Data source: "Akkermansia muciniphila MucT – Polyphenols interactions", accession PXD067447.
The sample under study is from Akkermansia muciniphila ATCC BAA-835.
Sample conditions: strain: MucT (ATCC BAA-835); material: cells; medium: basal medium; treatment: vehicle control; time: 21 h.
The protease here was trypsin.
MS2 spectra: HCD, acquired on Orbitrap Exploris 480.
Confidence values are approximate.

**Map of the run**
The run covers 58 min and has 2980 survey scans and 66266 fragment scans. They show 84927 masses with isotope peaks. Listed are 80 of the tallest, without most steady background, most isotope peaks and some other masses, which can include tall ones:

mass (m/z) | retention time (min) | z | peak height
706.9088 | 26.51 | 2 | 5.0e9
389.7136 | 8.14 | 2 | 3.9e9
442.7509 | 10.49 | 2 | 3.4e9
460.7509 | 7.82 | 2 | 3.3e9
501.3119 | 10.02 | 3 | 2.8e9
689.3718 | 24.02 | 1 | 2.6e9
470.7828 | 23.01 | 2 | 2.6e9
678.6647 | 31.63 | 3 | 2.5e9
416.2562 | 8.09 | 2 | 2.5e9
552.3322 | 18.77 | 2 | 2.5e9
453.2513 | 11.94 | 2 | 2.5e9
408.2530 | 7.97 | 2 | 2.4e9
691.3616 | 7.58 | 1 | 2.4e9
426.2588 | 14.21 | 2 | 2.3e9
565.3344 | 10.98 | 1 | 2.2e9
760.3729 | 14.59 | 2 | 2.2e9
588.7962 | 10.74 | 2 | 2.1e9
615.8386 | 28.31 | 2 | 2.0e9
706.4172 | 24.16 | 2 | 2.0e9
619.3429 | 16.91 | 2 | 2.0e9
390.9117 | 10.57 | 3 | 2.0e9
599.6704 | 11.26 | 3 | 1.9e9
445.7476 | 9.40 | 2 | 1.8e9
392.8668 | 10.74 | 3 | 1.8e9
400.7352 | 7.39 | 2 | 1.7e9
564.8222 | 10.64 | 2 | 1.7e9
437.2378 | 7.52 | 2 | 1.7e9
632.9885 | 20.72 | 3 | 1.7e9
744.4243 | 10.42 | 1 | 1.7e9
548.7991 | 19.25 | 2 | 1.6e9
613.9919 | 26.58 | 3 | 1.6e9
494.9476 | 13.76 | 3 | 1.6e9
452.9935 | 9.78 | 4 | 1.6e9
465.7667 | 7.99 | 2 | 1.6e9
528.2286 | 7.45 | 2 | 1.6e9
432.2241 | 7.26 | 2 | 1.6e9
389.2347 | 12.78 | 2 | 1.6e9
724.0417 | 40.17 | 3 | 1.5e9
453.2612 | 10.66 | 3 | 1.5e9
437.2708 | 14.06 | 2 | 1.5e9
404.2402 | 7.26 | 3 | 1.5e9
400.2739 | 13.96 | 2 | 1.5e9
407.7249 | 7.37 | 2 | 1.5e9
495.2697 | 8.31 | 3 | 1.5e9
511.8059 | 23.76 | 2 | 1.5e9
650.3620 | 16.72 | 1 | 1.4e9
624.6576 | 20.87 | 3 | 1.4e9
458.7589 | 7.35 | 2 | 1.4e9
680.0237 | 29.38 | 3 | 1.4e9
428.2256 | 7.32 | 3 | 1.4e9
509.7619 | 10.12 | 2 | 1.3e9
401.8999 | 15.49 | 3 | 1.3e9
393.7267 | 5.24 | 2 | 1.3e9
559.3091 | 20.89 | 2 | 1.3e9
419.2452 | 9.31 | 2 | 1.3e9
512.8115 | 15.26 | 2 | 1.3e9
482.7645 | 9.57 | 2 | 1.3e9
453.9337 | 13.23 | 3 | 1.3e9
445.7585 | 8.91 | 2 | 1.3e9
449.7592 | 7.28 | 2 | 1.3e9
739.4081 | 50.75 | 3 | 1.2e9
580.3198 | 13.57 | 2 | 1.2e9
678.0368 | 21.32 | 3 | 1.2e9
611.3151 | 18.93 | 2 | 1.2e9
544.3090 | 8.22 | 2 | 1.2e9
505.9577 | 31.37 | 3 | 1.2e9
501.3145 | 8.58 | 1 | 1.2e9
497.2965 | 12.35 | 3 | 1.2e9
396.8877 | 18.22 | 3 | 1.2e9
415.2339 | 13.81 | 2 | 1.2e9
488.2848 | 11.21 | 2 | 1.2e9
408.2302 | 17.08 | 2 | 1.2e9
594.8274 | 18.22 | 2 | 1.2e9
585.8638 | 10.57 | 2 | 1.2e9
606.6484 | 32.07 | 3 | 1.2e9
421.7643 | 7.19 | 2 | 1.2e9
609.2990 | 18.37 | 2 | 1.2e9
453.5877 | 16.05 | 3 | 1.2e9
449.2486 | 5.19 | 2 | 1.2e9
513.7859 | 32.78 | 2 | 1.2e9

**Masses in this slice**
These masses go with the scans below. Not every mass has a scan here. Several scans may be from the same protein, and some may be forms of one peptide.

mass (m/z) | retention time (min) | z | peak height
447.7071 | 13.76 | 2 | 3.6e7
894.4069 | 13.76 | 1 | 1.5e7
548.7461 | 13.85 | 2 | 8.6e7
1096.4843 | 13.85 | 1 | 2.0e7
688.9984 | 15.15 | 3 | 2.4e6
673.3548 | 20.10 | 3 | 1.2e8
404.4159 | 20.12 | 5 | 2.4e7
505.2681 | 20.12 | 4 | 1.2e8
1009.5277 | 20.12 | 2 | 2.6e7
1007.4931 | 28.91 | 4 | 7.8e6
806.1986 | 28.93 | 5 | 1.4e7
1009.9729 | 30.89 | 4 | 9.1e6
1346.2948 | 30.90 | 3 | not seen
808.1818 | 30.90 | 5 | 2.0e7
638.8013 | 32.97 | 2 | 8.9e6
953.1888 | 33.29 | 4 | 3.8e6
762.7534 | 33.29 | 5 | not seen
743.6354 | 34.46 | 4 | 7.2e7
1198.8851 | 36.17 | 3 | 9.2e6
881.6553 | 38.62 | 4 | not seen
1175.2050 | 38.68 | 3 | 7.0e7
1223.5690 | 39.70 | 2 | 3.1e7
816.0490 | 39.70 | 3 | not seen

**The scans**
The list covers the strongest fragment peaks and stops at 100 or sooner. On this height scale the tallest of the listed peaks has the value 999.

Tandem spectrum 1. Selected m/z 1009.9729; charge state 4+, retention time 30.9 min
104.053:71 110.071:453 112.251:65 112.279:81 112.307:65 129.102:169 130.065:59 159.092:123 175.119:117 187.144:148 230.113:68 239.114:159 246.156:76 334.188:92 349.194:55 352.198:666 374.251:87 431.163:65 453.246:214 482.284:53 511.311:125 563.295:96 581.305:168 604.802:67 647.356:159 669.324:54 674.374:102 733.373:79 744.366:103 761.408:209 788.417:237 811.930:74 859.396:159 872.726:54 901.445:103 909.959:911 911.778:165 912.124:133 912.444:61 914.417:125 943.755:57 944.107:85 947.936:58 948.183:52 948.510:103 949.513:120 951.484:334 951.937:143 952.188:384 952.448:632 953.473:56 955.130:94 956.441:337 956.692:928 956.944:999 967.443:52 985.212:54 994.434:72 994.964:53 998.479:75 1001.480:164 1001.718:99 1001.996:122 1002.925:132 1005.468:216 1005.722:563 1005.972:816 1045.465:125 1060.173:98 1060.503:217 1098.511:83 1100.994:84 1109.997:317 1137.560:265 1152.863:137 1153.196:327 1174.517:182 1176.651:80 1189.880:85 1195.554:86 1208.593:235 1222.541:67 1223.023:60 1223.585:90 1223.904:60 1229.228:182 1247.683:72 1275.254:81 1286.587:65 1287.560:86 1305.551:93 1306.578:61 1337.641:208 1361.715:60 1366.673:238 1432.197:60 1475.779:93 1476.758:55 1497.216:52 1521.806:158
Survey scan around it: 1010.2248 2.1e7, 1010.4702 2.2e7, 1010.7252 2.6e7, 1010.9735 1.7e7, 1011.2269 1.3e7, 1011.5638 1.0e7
Fragment matches:
y1: 175.119
y2: 246.156
y3: 374.251
y4: 511.311
y5: 674.374
y6: 788.417
y7: 951.484
y8: 1137.560
y9: 1208.593
y9^2: 604.802
y10: 1337.641
y10^2: 669.324
y11^2: 733.373
y14^2: 909.959
y21^2: 1366.673
y22^2: 1432.197
y22^3: 955.130
y24^3: 1060.173
y25^3: 1098.511
y26^3: 1152.863
y27^3: 1195.554
y28^3: 1229.228
y29^4: 956.441
b3: 352.198
b4: 453.246
b5: 581.305
b6: 744.366
b7: 859.396
b8: 1045.465
b9: 1174.517
b10: 1305.551
b17^2: 1109.997
b19^2: 1222.541
b20^2: 1286.587
b22^3: 943.755
b23^3: 967.443
y14-NH3^2: 901.445
b3-H2O: 334.188
b5-H2O: 563.295
b10-H2O: 1287.560
b17-H2O^2: 1100.994
a2: 187.144
parent-H2O^4: 1005.468
parent-NH3^4: 1005.722
internal TQ: 230.113
internal HT: 239.114
M immonium: 104.053
H immonium: 110.071
W immonium: 159.092
y29^4 isotope: 956.692
y29^4 2nd isotope: 956.944
parent-NH3^4 isotope: 1005.972
y24^3 isotope: 1060.503
y26^3 isotope: 1153.196
Proposed sequence: TLHTQYDWEMPEWVRMDPQQKEAWYNYHKAR [0.99]
Protein: Sulfatase (Amuc_1033, B2UQX4)

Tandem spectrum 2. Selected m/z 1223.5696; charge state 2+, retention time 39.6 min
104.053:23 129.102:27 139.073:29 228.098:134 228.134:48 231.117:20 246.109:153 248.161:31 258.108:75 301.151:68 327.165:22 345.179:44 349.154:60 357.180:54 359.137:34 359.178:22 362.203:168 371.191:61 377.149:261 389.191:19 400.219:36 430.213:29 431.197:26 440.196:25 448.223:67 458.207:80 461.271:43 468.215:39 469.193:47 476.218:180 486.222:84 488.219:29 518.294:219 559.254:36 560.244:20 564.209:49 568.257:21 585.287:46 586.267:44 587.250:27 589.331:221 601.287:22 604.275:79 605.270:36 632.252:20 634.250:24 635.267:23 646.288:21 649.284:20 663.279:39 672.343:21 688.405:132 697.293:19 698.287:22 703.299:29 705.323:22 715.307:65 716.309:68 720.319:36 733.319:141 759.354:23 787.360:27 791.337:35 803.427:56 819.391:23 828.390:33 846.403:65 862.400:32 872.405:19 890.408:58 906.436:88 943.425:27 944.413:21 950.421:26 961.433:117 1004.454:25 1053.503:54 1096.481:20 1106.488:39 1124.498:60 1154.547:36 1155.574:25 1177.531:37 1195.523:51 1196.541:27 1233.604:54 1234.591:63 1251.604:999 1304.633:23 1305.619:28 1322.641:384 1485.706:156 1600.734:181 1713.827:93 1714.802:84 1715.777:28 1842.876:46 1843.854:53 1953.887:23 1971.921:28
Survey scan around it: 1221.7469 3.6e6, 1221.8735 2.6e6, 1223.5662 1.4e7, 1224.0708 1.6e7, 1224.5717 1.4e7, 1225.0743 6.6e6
Fragment matches:
y2: 248.161
y3: 362.203
y4: 461.271
y5: 518.294
y6: 589.331
y7: 688.405
y8: 803.427
y9: 906.436
y10: 1053.503
y11: 1154.547
y12: 1251.604
y13: 1322.641
y14: 1485.706
y15: 1600.734
y16: 1713.827
b3: 246.109
b4: 377.149
b5: 476.218
b6: 604.275
b7: 733.319
b8: 846.403
b9: 961.433
b10: 1124.498
b11: 1195.523
y1-H2O: 129.102
y3-NH3: 345.179
y12-H2O: 1233.604
y13-H2O: 1304.633
y13-NH3: 1305.619
y18-NH3: 1953.887
b3-H2O: 228.098
b4-H2O: 359.137
b5-H2O: 458.207
b6-H2O: 586.267
b6-NH3: 587.250
b7-H2O: 715.307
b8-H2O: 828.390
b9-H2O: 943.425
b9-NH3: 944.413
b10-H2O: 1106.488
b11-H2O: 1177.531
a4: 349.154
a5: 448.223
a7: 705.323
internal VQ: 228.134
internal MV: 231.117
internal QE: 258.108
internal VQE: 357.180
internal MVQ: 359.178
internal QEL: 371.191
internal AMVQ: 430.213
internal QELD: 486.222
internal MVQE: 488.219
internal PTFCD: 564.209
internal PTFCDV: 663.279
M immonium: 104.053
Proposed sequence: SSAMVQELDYAPTFCDVAGVNTK [0.99]
Protein: Sulfatase (Amuc_1033, B2UQX4)

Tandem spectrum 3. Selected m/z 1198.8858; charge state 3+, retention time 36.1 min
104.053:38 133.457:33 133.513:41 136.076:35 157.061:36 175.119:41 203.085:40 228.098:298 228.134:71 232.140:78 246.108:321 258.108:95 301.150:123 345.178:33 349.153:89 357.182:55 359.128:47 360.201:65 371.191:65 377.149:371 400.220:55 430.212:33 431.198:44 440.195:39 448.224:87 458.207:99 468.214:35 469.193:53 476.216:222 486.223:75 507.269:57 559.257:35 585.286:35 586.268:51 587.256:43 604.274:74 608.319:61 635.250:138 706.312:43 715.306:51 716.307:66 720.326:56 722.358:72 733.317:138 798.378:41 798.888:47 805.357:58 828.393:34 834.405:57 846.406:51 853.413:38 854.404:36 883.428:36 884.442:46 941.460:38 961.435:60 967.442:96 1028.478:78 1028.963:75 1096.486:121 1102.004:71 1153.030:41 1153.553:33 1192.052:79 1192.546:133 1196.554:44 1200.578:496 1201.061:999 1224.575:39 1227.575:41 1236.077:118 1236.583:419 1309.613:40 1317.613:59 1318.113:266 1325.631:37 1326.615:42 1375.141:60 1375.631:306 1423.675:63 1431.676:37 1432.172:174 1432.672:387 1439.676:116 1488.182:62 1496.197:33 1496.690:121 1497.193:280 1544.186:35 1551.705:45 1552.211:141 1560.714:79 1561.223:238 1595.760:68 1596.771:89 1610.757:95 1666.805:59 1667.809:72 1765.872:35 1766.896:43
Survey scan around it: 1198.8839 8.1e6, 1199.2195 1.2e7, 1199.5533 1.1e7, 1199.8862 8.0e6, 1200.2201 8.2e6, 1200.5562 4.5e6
Against scan 2, the neutral mass is about 1148.51 Da heavier. Shared peaks include scan 2's b3, b4, b5, b6, b7, b8 and b9. Moved by the same mass: scan 2's y5 to 1666.805 (y15 here).
Fragment matches:
y1: 175.119
y2: 232.140
y3: 360.201
y4: 507.269
y5: 608.319
y6: 722.358
y7: 853.413
y8: 967.442
y9: 1096.486
y10: 1224.575
y11: 1325.631
y12: 1439.676
y12^2: 720.326
y14: 1595.760
y14^2: 798.378
y15: 1666.805
y16: 1765.872
y16^2: 883.428
y21^2: 1200.578
y22^2: 1236.077
y23^2: 1317.613
y24^2: 1375.141
y25^2: 1431.676
y26^2: 1496.197
b3: 246.108
b4: 377.149
b5: 476.216
b6: 604.274
b7: 733.317
b8: 846.406
b9: 961.435
y21-NH3^2: 1192.052
y22-NH3^2: 1227.575
y27-NH3^2: 1551.705
b2-H2O: 157.061
b3-H2O: 228.098
b5-H2O: 458.207
b6-H2O: 586.268
b6-NH3: 587.256
b7-H2O: 715.306
b8-H2O: 828.393
b13-H2O: 1375.631
a4: 349.153
a5: 448.224
internal AM: 203.085
internal VQ: 228.134
internal QE: 258.108
internal QEL: 371.191
internal AMVQ: 430.212
internal QELD: 486.223
internal PTFC[Propionamide]D: 635.250
M immonium: 104.053
Y immonium: 136.076
y21-NH3^2 isotope: 1192.546
y27-NH3^2 isotope: 1552.211
y14 isotope: 1596.771
y15 isotope: 1667.809
Proposed sequence: SSAMVQELDYAPTFC[Propionamide]DVAGVNTKENMNTFQGR [0.70]
Protein: Sulfatase (Amuc_1033, B2UQX4), if the peptide is right

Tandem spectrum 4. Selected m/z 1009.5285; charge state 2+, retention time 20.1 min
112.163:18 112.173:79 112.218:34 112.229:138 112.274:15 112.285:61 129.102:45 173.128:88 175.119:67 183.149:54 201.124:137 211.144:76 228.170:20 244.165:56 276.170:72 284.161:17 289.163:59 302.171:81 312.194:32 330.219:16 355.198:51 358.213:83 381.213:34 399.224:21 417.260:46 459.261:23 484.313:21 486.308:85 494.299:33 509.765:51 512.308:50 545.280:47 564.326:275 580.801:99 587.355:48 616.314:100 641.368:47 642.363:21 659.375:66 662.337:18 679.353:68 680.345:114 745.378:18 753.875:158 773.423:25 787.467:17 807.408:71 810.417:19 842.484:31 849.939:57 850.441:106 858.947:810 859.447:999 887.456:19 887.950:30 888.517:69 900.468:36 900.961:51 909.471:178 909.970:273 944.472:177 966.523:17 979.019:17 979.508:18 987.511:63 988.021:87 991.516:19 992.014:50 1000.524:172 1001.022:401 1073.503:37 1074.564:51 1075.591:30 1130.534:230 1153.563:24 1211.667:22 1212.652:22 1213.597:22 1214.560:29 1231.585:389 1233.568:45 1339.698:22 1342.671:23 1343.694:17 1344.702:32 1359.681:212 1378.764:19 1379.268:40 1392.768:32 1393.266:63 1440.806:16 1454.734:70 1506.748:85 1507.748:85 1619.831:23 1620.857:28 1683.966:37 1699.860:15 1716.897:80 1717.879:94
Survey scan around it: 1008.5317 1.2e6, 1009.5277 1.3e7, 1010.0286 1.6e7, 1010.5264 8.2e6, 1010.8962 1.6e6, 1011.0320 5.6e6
Fragment matches:
y1: 175.119
y2: 289.163
y3: 417.260
y4: 564.326
y5: 679.353
y6: 807.408
y7: 944.472
y8: 1073.503
y9: 1130.534
y10: 1231.585
y11: 1359.681
y11^2: 680.345
y12: 1506.748
y12^2: 753.875
y13: 1619.831
y13^2: 810.417
y14: 1716.897
y14^2: 858.947
y15^2: 909.471
b2: 201.124
b3: 302.171
b4: 399.224
b5: 512.308
b6: 659.375
b7: 787.467
b8: 888.517
b12: 1339.698
b13: 1454.734
y10-NH3: 1214.560
y14-NH3: 1699.860
y14-H2O^2: 849.939
y14-NH3^2: 850.441
y15-H2O^2: 900.468
y15-NH3^2: 900.961
b3-H2O: 284.161
b4-H2O: 381.213
b5-H2O: 494.299
b6-H2O: 641.368
a2: 173.128
a5: 484.313
parent-H2O^2: 1000.524
parent-NH3^2: 1001.022
internal PL-CO: 183.149
internal PL: 211.144
internal FK: 276.170
internal LTP: 312.194
internal PLF: 358.213
internal TPLF: 459.261
internal PLFK: 486.308
internal PLFKT: 587.355
y14^2 isotope: 859.447
y15^2 isotope: 909.970
y12 isotope: 1507.748
Proposed sequence: SLTPLFKTGEHQDFKNR [0.99]
Protein: Sulfatase (Amuc_1033, B2UQX4)

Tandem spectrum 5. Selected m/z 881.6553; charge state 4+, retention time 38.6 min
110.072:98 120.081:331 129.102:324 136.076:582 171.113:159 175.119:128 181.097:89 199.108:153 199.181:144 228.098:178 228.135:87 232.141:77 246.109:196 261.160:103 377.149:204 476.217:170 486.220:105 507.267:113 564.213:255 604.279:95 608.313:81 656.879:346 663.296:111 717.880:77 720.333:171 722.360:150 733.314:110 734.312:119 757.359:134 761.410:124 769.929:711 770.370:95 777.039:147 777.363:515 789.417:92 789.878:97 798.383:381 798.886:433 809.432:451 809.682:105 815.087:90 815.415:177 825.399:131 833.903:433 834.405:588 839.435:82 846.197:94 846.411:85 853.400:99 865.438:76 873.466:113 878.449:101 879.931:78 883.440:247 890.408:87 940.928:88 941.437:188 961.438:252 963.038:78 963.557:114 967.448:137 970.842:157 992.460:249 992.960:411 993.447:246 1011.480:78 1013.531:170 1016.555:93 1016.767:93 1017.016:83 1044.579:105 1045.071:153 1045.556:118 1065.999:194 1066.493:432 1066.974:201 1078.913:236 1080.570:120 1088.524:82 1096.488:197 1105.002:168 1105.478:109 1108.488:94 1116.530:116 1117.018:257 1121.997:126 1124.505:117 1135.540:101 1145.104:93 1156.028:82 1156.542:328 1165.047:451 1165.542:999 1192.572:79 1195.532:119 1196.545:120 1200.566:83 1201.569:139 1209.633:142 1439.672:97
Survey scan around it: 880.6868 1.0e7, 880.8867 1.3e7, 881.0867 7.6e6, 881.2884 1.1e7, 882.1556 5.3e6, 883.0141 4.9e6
Against scan 2, the neutral mass is about 1077.47 Da heavier. The peaks in common include that scan's b4, b5, b6, b7, b8, b9, b10 and b11. Shifted by that mass: scan 2's y3 to 1439.672 (y12 here).
Fragment matches:
y1: 175.119
y2: 232.141
y4: 507.267
y5: 608.313
y6: 722.360
y7: 853.400
y8: 967.448
y9: 1096.488
y12: 1439.672
y12^2: 720.333
y14^2: 798.383
y15^2: 833.903
y16^2: 883.440
y18^2: 992.460
y19^2: 1065.999
y20^2: 1116.530
y21^2: 1165.047
y21^3: 777.039
y22^2: 1200.566
b3: 246.109
b4: 377.149
b5: 476.217
b6: 604.279
b7: 733.314
b8: 846.411
b9: 961.438
b10: 1124.505
b11: 1195.532
y14-NH3^2: 789.878
y15-NH3^2: 825.399
y21-H2O^2: 1156.028
y21-NH3^2: 1156.542
b3-H2O: 228.098
internal VAG: 228.135
internal QELD: 486.220
internal PTFCD: 564.213
F immonium: 120.081
Y immonium: 136.076
y14^2 isotope: 798.886
y15^2 isotope: 834.405
y18^2 isotope: 992.960
y19^2 isotope: 1066.493
y21^2 isotope: 1165.542
b11 isotope: 1196.545
Proposed sequence: SSAMVQELDYAPTFCDVAGVNTKENMNTFQGR [0.99]
Protein: Sulfatase (Amuc_1033, B2UQX4)

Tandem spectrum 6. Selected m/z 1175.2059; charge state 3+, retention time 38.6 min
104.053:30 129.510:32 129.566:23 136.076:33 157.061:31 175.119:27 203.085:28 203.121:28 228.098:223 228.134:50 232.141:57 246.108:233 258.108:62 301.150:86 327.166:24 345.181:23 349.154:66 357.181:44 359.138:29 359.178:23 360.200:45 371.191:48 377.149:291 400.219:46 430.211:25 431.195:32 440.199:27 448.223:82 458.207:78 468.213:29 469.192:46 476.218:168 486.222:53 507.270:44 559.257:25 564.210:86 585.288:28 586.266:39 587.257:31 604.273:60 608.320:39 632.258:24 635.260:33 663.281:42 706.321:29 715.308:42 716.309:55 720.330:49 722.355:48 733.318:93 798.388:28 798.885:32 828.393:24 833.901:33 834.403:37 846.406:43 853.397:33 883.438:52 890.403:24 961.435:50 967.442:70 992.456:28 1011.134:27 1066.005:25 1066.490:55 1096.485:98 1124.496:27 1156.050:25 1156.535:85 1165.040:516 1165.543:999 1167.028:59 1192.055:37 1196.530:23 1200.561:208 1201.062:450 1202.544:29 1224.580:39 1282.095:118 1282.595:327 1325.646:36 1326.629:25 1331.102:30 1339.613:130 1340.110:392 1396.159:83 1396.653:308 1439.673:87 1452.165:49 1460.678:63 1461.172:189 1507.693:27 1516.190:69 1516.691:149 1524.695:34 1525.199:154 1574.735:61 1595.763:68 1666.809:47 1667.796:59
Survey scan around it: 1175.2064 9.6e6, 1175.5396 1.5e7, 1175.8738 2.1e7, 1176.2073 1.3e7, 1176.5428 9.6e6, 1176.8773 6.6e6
Same neutral mass as scan 5, at another charge and at about the same time. The peaks in common include that scan's y12^2, y14^2, y15^2, y16^2, y18^2, y19^2, y21^2 and y22^2.
Fragment matches:
y1: 175.119
y2: 232.141
y3: 360.200
y4: 507.270
y5: 608.320
y6: 722.355
y7: 853.397
y8: 967.442
y9: 1096.485
y10: 1224.580
y11: 1325.646
y12: 1439.673
y12^2: 720.330
y14: 1595.763
y14^2: 798.388
y15: 1666.809
y15^2: 833.901
y16^2: 883.438
y18^2: 992.456
y19^2: 1066.005
y21^2: 1165.040
y22^2: 1200.561
y23^2: 1282.095
y24^2: 1339.613
y25^2: 1396.159
y26^2: 1460.678
y27^2: 1524.695
b3: 246.108
b4: 377.149
b5: 476.218
b6: 604.273
b7: 733.318
b8: 846.406
b9: 961.435
b10: 1124.496
y21-H2O^2: 1156.050
y21-NH3^2: 1156.535
y22-NH3^2: 1192.055
y24-NH3^2: 1331.102
y26-NH3^2: 1452.165
y27-NH3^2: 1516.190
b2-H2O: 157.061
b3-H2O: 228.098
b4-H2O: 359.138
b5-H2O: 458.207
b6-H2O: 586.266
b6-NH3: 587.257
b7-H2O: 715.308
b8-H2O: 828.393
a4: 349.154
a5: 448.223
internal AM: 203.085
internal VQ: 228.134
internal QE: 258.108
internal MVQ: 359.178
internal QEL: 371.191
internal AMVQ: 430.211
internal QELD: 486.222
internal PTFCD: 564.210
internal PTFCDV: 663.281
M immonium: 104.053
Y immonium: 136.076
y14^2 isotope: 798.885
y15^2 isotope: 834.403
y21^2 isotope: 1165.543
y22^2 isotope: 1201.062
y23^2 isotope: 1282.595
y24^2 isotope: 1340.110
y26^2 isotope: 1461.172
y27-NH3^2 isotope: 1516.691
Proposed sequence: SSAMVQELDYAPTFCDVAGVNTKENMNTFQGR [0.99]
Protein: Sulfatase (Amuc_1033, B2UQX4)

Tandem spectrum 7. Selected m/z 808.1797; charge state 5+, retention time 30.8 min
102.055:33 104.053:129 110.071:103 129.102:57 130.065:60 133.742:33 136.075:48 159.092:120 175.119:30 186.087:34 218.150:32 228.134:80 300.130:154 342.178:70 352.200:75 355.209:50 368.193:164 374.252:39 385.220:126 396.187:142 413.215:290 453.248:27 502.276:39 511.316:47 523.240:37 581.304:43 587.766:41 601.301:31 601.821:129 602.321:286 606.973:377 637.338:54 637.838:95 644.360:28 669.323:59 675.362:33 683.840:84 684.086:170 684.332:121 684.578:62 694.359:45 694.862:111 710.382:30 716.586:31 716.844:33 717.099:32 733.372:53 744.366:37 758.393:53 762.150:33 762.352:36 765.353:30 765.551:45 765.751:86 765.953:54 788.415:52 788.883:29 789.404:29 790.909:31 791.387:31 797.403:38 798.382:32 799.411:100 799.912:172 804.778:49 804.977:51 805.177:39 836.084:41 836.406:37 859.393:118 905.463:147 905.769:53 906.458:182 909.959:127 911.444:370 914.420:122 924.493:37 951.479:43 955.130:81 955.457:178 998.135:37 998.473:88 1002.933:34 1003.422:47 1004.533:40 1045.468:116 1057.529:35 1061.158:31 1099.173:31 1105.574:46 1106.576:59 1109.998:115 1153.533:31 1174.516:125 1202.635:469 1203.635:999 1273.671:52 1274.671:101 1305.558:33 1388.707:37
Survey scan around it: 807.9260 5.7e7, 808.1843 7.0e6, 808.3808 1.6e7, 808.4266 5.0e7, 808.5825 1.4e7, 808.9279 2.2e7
The same neutral mass as scan 1, at another charge and at about the same time. The peaks in common include that scan's y3, y4, y6, y7, y10^2, y11^2, y14^2 and y22^3.
Fragment matches:
y1: 175.119
y3: 374.252
y4: 511.316
y6: 788.415
y7: 951.479
y10^2: 669.323
y11^2: 733.372
y12^2: 797.403
y14^2: 909.959
y14^3: 606.973
y19^3: 836.084
y21^3: 911.444
y22^3: 955.130
y23^3: 998.135
y29^5: 765.353
b3: 352.200
b4: 453.248
b5: 581.304
b6: 744.366
b7: 859.393
b8: 1045.468
b8^2: 523.240
b9: 1174.516
b9^2: 587.766
b10: 1305.558
b17^2: 1109.998
y12-NH3^2: 788.883
parent-NH3^5: 804.778
internal QQK: 385.220
E immonium: 102.055
M immonium: 104.053
H immonium: 110.071
Y immonium: 136.075
W immonium: 159.092
y29^5 isotope: 765.551
y29^5 2nd isotope: 765.751
y29^5 3rd isotope: 765.953
parent-NH3^5 isotope: 804.977
parent-NH3^5 2nd isotope: 805.177
y22^3 isotope: 955.457
y23^3 isotope: 998.473
Proposed sequence: TLHTQYDWEMPEWVRMDPQQKEAWYNYHKAR [0.99]
Protein: Sulfatase (Amuc_1033, B2UQX4)
Probable second peptide in the scan: GGINAPTVFNAAFHAK (2+, m/z 807.92): y2 218.150, b3 228.134, b4 342.178, y3 355.209, b5 413.215, y4 502.276, b8 710.382, y7 758.393, y8 905.463, y9 1004.533, y10 1105.574, y11 1202.635, y12 1273.671

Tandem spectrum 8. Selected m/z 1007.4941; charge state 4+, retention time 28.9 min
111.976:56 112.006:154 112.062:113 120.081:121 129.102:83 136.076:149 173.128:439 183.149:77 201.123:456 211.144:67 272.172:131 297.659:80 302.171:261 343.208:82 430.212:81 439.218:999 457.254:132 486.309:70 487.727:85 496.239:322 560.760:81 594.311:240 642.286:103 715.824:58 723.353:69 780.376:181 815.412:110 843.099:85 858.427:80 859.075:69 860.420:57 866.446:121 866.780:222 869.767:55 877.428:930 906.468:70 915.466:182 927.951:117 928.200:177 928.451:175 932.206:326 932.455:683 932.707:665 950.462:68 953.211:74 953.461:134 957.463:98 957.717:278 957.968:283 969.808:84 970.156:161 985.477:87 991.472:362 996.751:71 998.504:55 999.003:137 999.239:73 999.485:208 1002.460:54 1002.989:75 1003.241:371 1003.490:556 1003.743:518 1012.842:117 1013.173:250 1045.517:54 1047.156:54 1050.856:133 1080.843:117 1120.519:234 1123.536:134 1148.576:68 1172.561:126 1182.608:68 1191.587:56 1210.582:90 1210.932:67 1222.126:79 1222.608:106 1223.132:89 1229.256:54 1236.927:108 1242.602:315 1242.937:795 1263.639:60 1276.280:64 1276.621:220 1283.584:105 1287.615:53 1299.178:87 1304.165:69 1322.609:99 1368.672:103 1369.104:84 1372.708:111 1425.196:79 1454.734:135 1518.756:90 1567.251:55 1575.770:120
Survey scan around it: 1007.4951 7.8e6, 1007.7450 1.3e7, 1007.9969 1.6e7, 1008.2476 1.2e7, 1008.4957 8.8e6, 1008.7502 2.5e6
Against scan 4, this peptide measures about 2008.90 Da heavier. Shared peaks include that scan's b2, b3 and b13.
Fragment matches:
y2: 272.172
y3: 343.208
y4: 457.254
y5: 594.311
y5^2: 297.659
y6: 723.353
y7: 780.376
y8: 877.428
y8^2: 439.218
y9: 991.472
y9^2: 496.239
y10: 1120.519
y10^2: 560.760
y11: 1283.584
y11^2: 642.286
y12^2: 715.824
y21^3: 858.427
y26^3: 1047.156
y27^3: 1080.843
y28^3: 1123.536
y29^3: 1172.561
y31^3: 1242.602
y31^4: 932.206
y32^3: 1276.280
y32^4: 957.463
b2: 201.123
b3: 302.171
b13: 1454.734
b21^2: 1263.639
b22^2: 1299.178
b22^3: 866.446
b23^2: 1372.708
b23^3: 915.466
b24^3: 969.808
b25^2: 1518.756
b25^3: 1012.842
b26^2: 1575.770
b26^3: 1050.856
y8-H2O^2: 430.212
y9-NH3^2: 487.727
b26-NH3^2: 1567.251
a2: 173.128
parent-H2O^4: 1002.989
parent-NH3^4: 1003.241
internal PL-CO: 183.149
internal PL: 211.144
internal PLFK: 486.309
F immonium: 120.081
Y immonium: 136.076
b22^3 isotope: 866.780
y31^4 isotope: 932.455
y31^4 2nd isotope: 932.707
y32^4 isotope: 957.717
y32^4 2nd isotope: 957.968
parent-NH3^4 isotope: 1003.490
parent-NH3^4 2nd isotope: 1003.743
b25^3 isotope: 1013.173
y31^3 isotope: 1242.937
y32^3 isotope: 1276.621
Proposed sequence: SLTPLFKTGEHQDFKNRSLYYAFYENPGEHNAPR [0.99]
Protein: Sulfatase (Amuc_1033, B2UQX4)

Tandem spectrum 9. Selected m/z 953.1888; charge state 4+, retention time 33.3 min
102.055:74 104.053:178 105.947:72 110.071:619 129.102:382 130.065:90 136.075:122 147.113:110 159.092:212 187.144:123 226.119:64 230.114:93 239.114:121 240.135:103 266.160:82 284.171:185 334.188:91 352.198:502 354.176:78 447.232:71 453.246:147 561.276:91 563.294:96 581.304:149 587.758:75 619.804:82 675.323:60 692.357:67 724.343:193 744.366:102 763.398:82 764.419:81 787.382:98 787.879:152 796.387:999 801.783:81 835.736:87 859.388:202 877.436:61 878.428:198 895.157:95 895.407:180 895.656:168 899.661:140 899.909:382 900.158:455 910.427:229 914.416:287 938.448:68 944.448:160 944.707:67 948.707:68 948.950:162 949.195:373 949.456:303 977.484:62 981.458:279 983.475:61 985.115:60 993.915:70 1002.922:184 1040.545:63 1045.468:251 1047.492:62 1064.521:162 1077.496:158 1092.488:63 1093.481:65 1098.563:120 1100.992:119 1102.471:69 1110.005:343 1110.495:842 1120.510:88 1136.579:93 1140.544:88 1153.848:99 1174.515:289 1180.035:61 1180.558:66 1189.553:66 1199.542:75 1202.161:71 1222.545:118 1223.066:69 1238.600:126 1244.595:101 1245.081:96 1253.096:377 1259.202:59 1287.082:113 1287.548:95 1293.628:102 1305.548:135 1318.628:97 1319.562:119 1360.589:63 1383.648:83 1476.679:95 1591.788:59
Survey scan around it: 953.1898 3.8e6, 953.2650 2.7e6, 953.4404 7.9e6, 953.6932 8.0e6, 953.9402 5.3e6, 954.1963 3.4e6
Against scan 7, this peptide measures about 227.14 Da lighter. Shared peaks include that scan's b5, b6, b7, b8, b9, b9^2, b10 and b17^2. Shifted by that mass, divided by the ion's charge: scan 7's y3 to 147.113 (y1 here), y4 to 284.171 (y2 here), y6 to 561.276 (y4 here), y7 to 724.343 (y5 here), y11^2 to 619.804 (y9^2 here).
Fragment matches:
y1: 147.113
y2: 284.171
y3: 447.232
y4: 561.276
y5: 724.343
y6: 910.427
y7: 981.458
y8: 1110.495
y9: 1238.600
y9^2: 619.804
y12: 1591.788
y12^2: 796.387
y19^2: 1253.096
y19^3: 835.736
y20^2: 1318.628
y27^4: 899.661
b3: 352.198
b4: 453.246
b5: 581.304
b6: 744.366
b7: 859.388
b8: 1045.468
b9: 1174.515
b9^2: 587.758
b10: 1305.548
b17^2: 1110.005
b19^2: 1222.545
y1-H2O: 129.102
y2-H2O: 266.160
y8-H2O: 1092.488
y8-NH3: 1093.481
y10-NH3^2: 675.323
y11-H2O: 1476.679
y12-H2O^2: 787.382
y12-NH3^2: 787.879
y19-NH3^2: 1244.595
b3-H2O: 334.188
b5-H2O: 563.294
b10-H2O: 1287.548
b14-H2O^2: 899.909
b17-H2O^2: 1100.992
a2: 187.144
internal PQ: 226.119
internal TQ: 230.114
internal HT: 239.114
internal PQQ: 354.176
E immonium: 102.055
M immonium: 104.053
H immonium: 110.071
Y immonium: 136.075
W immonium: 159.092
Proposed sequence: TLHTQYDWEMPEWVRMDPQQKEAWYNYHK [0.99]
Protein: Sulfatase (Amuc_1033, B2UQX4)
Probable second peptide in the scan: EKFNAVVNKIQELHDKGQPILIGTASVDASETLSR (4+, m/z 952.76): y6 692.357, y7 763.398, y9 977.484, y10 1064.521, y13 1293.628

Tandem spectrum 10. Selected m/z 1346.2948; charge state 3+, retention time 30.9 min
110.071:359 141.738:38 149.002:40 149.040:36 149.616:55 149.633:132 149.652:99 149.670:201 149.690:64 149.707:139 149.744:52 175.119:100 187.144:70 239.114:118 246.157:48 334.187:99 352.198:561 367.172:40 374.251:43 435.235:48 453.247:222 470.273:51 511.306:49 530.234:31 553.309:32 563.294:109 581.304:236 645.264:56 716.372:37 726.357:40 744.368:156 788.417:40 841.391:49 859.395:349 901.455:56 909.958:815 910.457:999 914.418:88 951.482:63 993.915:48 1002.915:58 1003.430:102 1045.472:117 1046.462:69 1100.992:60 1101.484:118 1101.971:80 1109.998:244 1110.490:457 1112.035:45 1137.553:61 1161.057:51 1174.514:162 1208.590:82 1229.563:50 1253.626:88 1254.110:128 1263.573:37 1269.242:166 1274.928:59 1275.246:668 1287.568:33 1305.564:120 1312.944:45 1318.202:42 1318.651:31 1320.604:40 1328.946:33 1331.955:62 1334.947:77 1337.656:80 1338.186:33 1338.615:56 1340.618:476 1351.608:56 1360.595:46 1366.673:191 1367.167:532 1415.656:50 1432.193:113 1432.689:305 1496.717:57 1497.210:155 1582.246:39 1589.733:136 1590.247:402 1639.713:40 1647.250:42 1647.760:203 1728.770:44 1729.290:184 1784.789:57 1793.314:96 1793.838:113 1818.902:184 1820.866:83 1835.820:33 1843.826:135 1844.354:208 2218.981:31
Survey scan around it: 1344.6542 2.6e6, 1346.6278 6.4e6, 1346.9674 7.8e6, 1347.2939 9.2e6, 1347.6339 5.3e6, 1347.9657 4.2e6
The same neutral mass as scan 1, at another charge and at about the same time. Shared peaks include scan 1's y6, y7, y8, y9, y10, y14^2, y21^2 and y22^2.
Fragment matches:
y1: 175.119
y2: 246.157
y3: 374.251
y4: 511.306
y6: 788.417
y7: 951.482
y8: 1137.553
y9: 1208.590
y10: 1337.656
y14: 1818.902
y14^2: 909.958
y19^2: 1253.626
y21^2: 1366.673
y22^2: 1432.193
y23^2: 1496.717
y24^2: 1589.733
y25^2: 1647.250
y26^2: 1728.770
b3: 352.198
b4: 453.247
b5: 581.304
b6: 744.368
b7: 859.395
b8: 1045.472
b9: 1174.514
b10: 1305.564
b17: 2218.981
b17^2: 1109.998
y10-NH3: 1320.604
y14-NH3^2: 901.455
b3-H2O: 334.187
b4-H2O: 435.235
b5-H2O: 563.294
b6-H2O: 726.357
b7-H2O: 841.391
b10-H2O: 1287.568
b17-H2O^2: 1100.992
b17-NH3^2: 1101.484
a2: 187.144
a5: 553.309
a6: 716.372
parent-NH3^3: 1340.618
internal HT: 239.114
internal HTQ: 367.172
internal HTQY: 530.234
H immonium: 110.071
y14^2 isotope: 910.457
y21^2 isotope: 1367.167
y22^2 isotope: 1432.689
y23^2 isotope: 1497.210
y24^2 isotope: 1590.247
Proposed sequence: TLHTQYDWEMPEWVRMDPQQKEAWYNYHKAR [0.99]
Protein: Sulfatase (Amuc_1033, B2UQX4)

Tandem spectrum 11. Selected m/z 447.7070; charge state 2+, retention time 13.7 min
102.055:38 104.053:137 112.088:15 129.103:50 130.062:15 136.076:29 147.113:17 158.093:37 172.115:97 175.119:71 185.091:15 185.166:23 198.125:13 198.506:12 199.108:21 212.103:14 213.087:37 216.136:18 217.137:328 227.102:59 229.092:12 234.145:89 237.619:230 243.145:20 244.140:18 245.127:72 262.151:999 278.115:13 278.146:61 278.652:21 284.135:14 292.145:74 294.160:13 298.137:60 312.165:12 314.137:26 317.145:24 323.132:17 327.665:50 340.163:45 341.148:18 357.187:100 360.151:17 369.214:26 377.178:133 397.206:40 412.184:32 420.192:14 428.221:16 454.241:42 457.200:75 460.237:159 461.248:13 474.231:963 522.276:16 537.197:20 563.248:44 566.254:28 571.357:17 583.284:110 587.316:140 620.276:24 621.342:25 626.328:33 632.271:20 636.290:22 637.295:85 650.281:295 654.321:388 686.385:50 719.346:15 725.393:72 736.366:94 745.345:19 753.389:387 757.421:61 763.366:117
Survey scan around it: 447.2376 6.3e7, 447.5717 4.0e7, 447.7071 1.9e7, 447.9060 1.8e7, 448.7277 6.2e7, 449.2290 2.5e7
Fragment matches:
y1: 147.113
y2: 234.145
y4: 460.237
y5: 563.248
y6: 650.281
y7: 763.366
y1-H2O: 129.103
y2-H2O: 216.136
y6-H2O: 632.271
a2: 217.137
E immonium: 102.055
M immonium: 104.053
Proposed sequence: MLSCPESK [0.99]
Protein: Sulfatase (Amuc_1033, B2UQX4)
Probable second peptide in the scan: KNNPEAVIPDSR (3+, m/z 447.24): y1 175.119, b2 243.145, y2 262.151, b3 357.187, y3 377.178, b4 454.241, y4 474.231, b5 583.284, y5 587.316, b6 654.321, y6 686.385, b7 753.389, y7 757.421

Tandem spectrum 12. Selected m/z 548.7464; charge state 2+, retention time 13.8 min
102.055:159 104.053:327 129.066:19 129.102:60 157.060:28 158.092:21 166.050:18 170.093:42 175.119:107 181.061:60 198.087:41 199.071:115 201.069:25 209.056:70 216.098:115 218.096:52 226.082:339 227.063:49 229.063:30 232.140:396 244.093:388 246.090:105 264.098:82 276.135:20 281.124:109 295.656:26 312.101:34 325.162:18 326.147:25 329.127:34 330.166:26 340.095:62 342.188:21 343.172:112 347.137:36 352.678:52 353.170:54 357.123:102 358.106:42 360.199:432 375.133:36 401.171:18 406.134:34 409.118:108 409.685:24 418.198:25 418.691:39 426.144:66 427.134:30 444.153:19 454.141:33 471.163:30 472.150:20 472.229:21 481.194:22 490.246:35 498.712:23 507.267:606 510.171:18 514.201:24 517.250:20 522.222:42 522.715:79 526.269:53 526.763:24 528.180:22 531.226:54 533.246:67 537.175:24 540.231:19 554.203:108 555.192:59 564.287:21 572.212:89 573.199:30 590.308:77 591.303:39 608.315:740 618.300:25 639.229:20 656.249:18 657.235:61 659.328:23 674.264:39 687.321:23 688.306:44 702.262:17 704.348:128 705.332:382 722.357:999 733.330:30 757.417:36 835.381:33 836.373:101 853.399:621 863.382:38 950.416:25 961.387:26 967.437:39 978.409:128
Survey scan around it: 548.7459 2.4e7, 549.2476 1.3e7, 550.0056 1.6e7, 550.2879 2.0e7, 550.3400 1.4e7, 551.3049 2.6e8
Against scan 5, this peptide measures about 2427.11 Da lighter. Recurring here: scan 5's y1, y2, y4, y5, y6, y7 and y8.
Fragment matches:
y1: 175.119
y2: 232.140
y3: 360.199
y4: 507.267
y5: 608.315
y6: 722.357
y7: 853.399
y8: 967.437
b2: 244.093
b3: 375.133
y1-NH3: 158.092
y3-H2O: 342.188
y3-NH3: 343.172
y5-H2O: 590.308
y5-H2O^2: 295.656
y6-H2O: 704.348
y6-NH3: 705.332
y6-H2O^2: 352.678
y6-NH3^2: 353.170
y7-H2O: 835.381
y7-NH3: 836.373
y7-H2O^2: 418.198
y7-NH3^2: 418.691
y8-NH3: 950.416
b2-H2O: 226.082
b2-NH3: 227.063
b3-H2O: 357.123
b3-NH3: 358.106
b4-H2O: 471.163
b4-NH3: 472.150
b5-H2O: 572.212
b5-NH3: 573.199
a1: 102.055
a2: 216.098
a3: 347.137
parent-NH3^2: 540.231
internal NM-CO: 218.096
internal NM: 246.090
internal FQ: 276.135
M immonium: 104.053
Proposed sequence: ENMNTFQGR [0.99]
Protein: Sulfatase (Amuc_1033, B2UQX4)

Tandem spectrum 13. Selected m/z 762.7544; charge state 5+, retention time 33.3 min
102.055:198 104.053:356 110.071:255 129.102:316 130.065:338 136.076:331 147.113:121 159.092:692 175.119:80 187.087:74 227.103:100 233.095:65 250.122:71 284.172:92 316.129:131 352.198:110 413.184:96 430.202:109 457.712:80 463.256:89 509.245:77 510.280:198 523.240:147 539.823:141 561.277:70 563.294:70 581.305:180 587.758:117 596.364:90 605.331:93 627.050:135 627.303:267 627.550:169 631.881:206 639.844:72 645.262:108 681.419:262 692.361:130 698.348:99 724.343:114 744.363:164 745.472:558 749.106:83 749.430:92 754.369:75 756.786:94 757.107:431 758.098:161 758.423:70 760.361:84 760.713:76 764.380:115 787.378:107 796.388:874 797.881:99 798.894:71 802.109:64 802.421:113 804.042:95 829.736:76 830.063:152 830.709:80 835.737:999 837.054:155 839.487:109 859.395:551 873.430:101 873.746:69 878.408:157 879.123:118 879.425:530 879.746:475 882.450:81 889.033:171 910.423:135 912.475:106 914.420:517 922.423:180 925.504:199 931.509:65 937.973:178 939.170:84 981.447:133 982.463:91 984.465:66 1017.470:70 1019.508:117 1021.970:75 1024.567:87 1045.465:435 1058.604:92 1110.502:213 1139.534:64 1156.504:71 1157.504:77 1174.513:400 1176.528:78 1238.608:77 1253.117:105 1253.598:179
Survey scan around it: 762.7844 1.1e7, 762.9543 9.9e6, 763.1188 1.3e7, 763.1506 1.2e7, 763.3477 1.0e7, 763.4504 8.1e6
The same neutral mass as scan 9, at another charge and at about the same time. The peaks in common include scan 9's y4, y5, y6, y7, y8, y9, y12^2 and y19^3.
Fragment matches:
y1: 147.113
y2: 284.172
y4: 561.277
y5: 724.343
y6: 910.423
y7: 981.447
y8: 1110.502
y9: 1238.608
y12^2: 796.388
y16^3: 698.348
y17^3: 760.361
y19^3: 835.737
y20^3: 879.425
y21^3: 922.423
y22^3: 984.465
b3: 352.198
b5: 581.305
b6: 744.363
b7: 859.395
b7^2: 430.202
b8: 1045.465
b8^2: 523.240
b9: 1174.513
b9^2: 587.758
y1-H2O: 129.102
y12-H2O^2: 787.378
b5-H2O: 563.294
b9-H2O: 1156.504
b9-NH3: 1157.504
internal PE: 227.103
internal WE: 316.129
internal PEW: 413.184
E immonium: 102.055
M immonium: 104.053
H immonium: 110.071
Y immonium: 136.076
W immonium: 159.092
Proposed sequence: TLHTQYDWEMPEWVRMDPQQKEAWYNYHK [0.99]
Protein: Sulfatase (Amuc_1033, B2UQX4)

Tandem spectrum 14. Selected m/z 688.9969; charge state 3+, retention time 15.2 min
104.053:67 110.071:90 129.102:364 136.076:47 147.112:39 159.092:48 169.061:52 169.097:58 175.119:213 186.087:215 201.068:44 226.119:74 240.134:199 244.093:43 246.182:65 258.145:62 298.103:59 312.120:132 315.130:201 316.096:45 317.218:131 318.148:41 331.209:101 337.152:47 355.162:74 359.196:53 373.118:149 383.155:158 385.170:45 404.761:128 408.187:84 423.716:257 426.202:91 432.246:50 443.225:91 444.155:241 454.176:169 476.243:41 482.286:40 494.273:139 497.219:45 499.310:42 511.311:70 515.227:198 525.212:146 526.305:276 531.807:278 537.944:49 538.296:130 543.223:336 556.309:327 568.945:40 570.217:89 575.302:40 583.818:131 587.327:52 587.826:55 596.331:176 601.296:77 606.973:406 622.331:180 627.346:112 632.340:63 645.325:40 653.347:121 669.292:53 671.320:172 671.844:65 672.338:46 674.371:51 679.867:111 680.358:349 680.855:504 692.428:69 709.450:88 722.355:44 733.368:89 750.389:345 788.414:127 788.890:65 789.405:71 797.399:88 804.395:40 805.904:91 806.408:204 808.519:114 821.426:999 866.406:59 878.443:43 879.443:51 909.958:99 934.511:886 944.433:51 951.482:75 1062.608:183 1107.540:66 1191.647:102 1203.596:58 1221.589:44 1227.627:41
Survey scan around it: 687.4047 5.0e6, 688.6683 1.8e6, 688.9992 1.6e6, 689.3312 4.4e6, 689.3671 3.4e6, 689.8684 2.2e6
Relative to scan 7, the neutral mass is about 1971.89 Da lighter. The peaks in common include scan 7's y1, y4, y6, y7, y11^2, y12^2, y14^2 and y14^3.
Fragment matches:
y1: 175.119
y4: 511.311
y5: 674.371
y6: 788.414
y7: 951.482
y7^2: 476.243
y11^2: 733.368
y12^2: 797.399
y14^2: 909.958
y14^3: 606.973
y12-NH3^2: 788.890
b4-H2O: 454.176
M immonium: 104.053
H immonium: 110.071
Y immonium: 136.076
W immonium: 159.092
Proposed sequence: MDPQQKEAWYNYHKAR [0.90]
Protein: Sulfatase (Amuc_1033, B2UQX4)

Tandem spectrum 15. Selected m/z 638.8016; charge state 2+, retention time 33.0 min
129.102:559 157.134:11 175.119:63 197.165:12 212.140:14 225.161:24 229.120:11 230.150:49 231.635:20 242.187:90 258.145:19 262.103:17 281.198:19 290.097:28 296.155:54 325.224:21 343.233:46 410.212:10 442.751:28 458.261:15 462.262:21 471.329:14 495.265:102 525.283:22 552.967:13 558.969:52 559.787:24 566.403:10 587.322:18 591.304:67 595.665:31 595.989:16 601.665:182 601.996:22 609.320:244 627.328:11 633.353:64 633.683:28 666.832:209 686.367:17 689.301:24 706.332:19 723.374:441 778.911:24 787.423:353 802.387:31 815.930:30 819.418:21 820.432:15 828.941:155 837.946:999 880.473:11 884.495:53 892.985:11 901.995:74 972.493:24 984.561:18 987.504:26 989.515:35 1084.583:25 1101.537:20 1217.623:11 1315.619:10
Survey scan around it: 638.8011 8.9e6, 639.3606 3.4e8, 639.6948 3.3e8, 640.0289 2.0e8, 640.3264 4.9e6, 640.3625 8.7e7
Fragment matches:
y1: 175.119
y5: 587.322
y8: 884.495
y8^2: 442.751
y9: 987.504
b2: 290.097
a2: 262.103
Proposed sequence: CWCPSIQNLGR [0.90]
Protein: Sulfatase (Amuc_1033, B2UQX4)
Probable second peptide in the scan: LKTKLDVEGILDEMRR (3+, m/z 639.36): b2 242.187, b3 343.233, y3 462.262, b4 471.329, y4 591.304, y5 706.332, y6 819.418, y8 989.515, y10 1217.623

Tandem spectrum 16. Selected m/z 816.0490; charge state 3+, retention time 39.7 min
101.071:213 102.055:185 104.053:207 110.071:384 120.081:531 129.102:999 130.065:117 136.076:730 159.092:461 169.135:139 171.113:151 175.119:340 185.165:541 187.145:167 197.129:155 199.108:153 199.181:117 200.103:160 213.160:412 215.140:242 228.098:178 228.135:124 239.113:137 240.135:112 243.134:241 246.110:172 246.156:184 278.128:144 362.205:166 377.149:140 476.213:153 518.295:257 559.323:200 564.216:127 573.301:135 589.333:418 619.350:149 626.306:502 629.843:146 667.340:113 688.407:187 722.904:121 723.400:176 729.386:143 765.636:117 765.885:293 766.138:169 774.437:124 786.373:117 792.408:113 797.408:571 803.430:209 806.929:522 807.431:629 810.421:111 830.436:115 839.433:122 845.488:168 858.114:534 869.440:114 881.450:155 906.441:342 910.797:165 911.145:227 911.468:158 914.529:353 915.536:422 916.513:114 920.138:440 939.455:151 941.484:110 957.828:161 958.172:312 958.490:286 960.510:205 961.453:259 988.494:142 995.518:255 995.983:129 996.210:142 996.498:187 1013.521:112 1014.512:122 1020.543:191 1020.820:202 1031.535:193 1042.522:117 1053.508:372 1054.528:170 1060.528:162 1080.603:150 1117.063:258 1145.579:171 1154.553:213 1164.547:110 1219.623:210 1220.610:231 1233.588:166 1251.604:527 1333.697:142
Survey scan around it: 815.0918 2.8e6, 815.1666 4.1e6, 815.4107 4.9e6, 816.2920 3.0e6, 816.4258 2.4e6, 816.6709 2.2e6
The same neutral mass as scan 2, in a different charge state and at about the same time. Shared peaks include that scan's y5, y6, y7, y8, y9, y10, y11 and y12.
Fragment matches:
y3: 362.205
y5: 518.295
y6: 589.333
y7: 688.407
y8: 803.430
y9: 906.441
y10: 1053.508
y11: 1154.553
y12: 1251.604
y12^2: 626.306
b3: 246.110
b4: 377.149
b5: 476.213
y1-H2O: 129.102
y12-H2O: 1233.588
b3-H2O: 228.098
internal VAG: 228.135
internal PTFCD: 564.216
Q immonium: 101.071
E immonium: 102.055
M immonium: 104.053
F immonium: 120.081
Y immonium: 136.076
Proposed sequence: SSAMVQELDYAPTFCDVAGVNTK [0.99]
Protein: Sulfatase (Amuc_1033, B2UQX4)

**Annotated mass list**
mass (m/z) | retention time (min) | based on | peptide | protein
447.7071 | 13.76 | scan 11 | MLSCPESK | Sulfatase (B2UQX4)
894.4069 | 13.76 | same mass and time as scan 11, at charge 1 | MLSCPESK | Sulfatase (B2UQX4)
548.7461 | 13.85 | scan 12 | ENMNTFQGR | Sulfatase (B2UQX4)
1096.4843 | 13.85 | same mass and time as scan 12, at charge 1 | ENMNTFQGR | Sulfatase (B2UQX4)
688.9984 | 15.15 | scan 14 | MDPQQKEAWYNYHKAR | Sulfatase (B2UQX4)
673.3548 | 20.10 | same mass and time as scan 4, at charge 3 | SLTPLFKTGEHQDFKNR | Sulfatase (B2UQX4)
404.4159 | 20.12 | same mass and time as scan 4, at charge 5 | SLTPLFKTGEHQDFKNR | Sulfatase (B2UQX4)
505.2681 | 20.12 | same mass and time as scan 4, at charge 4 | SLTPLFKTGEHQDFKNR | Sulfatase (B2UQX4)
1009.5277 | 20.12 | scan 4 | SLTPLFKTGEHQDFKNR | Sulfatase (B2UQX4)
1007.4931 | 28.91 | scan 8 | SLTPLFKTGEHQDFKNRSLYYAFYENPGEHNAPR | Sulfatase (B2UQX4)
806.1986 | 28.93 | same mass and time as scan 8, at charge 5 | SLTPLFKTGEHQDFKNRSLYYAFYENPGEHNAPR | Sulfatase (B2UQX4)
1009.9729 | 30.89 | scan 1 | TLHTQYDWEMPEWVRMDPQQKEAWYNYHKAR | Sulfatase (B2UQX4)
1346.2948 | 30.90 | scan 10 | TLHTQYDWEMPEWVRMDPQQKEAWYNYHKAR | Sulfatase (B2UQX4)
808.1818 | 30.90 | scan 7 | TLHTQYDWEMPEWVRMDPQQKEAWYNYHKAR | Sulfatase (B2UQX4)
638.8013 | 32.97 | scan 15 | CWCPSIQNLGR | Sulfatase (B2UQX4)
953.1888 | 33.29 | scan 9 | TLHTQYDWEMPEWVRMDPQQKEAWYNYHK | Sulfatase (B2UQX4)
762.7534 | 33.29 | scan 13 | TLHTQYDWEMPEWVRMDPQQKEAWYNYHK | Sulfatase (B2UQX4)
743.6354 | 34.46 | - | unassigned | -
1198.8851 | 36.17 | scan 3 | SSAMVQELDYAPTFC[Propionamide]DVAGVNTKENMNTFQGR (uncertain) | Sulfatase (B2UQX4), if the peptide is right
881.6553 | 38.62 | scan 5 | SSAMVQELDYAPTFCDVAGVNTKENMNTFQGR | Sulfatase (B2UQX4)
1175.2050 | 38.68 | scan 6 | SSAMVQELDYAPTFCDVAGVNTKENMNTFQGR | Sulfatase (B2UQX4)
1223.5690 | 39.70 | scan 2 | SSAMVQELDYAPTFCDVAGVNTK | Sulfatase (B2UQX4)
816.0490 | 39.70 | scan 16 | SSAMVQELDYAPTFCDVAGVNTK | Sulfatase (B2UQX4)

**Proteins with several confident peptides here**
- Scans 1, 2, 4, 5, 6, 7, 8, 9, 10, 11, 12, 13, 14, 15 and 16: 10 peptides of Sulfatase (Amuc_1033, B2UQX4). These scans cover residues 223-233, 289-327 and 431-496 of its 581 residues. Scan 3 may belong here too.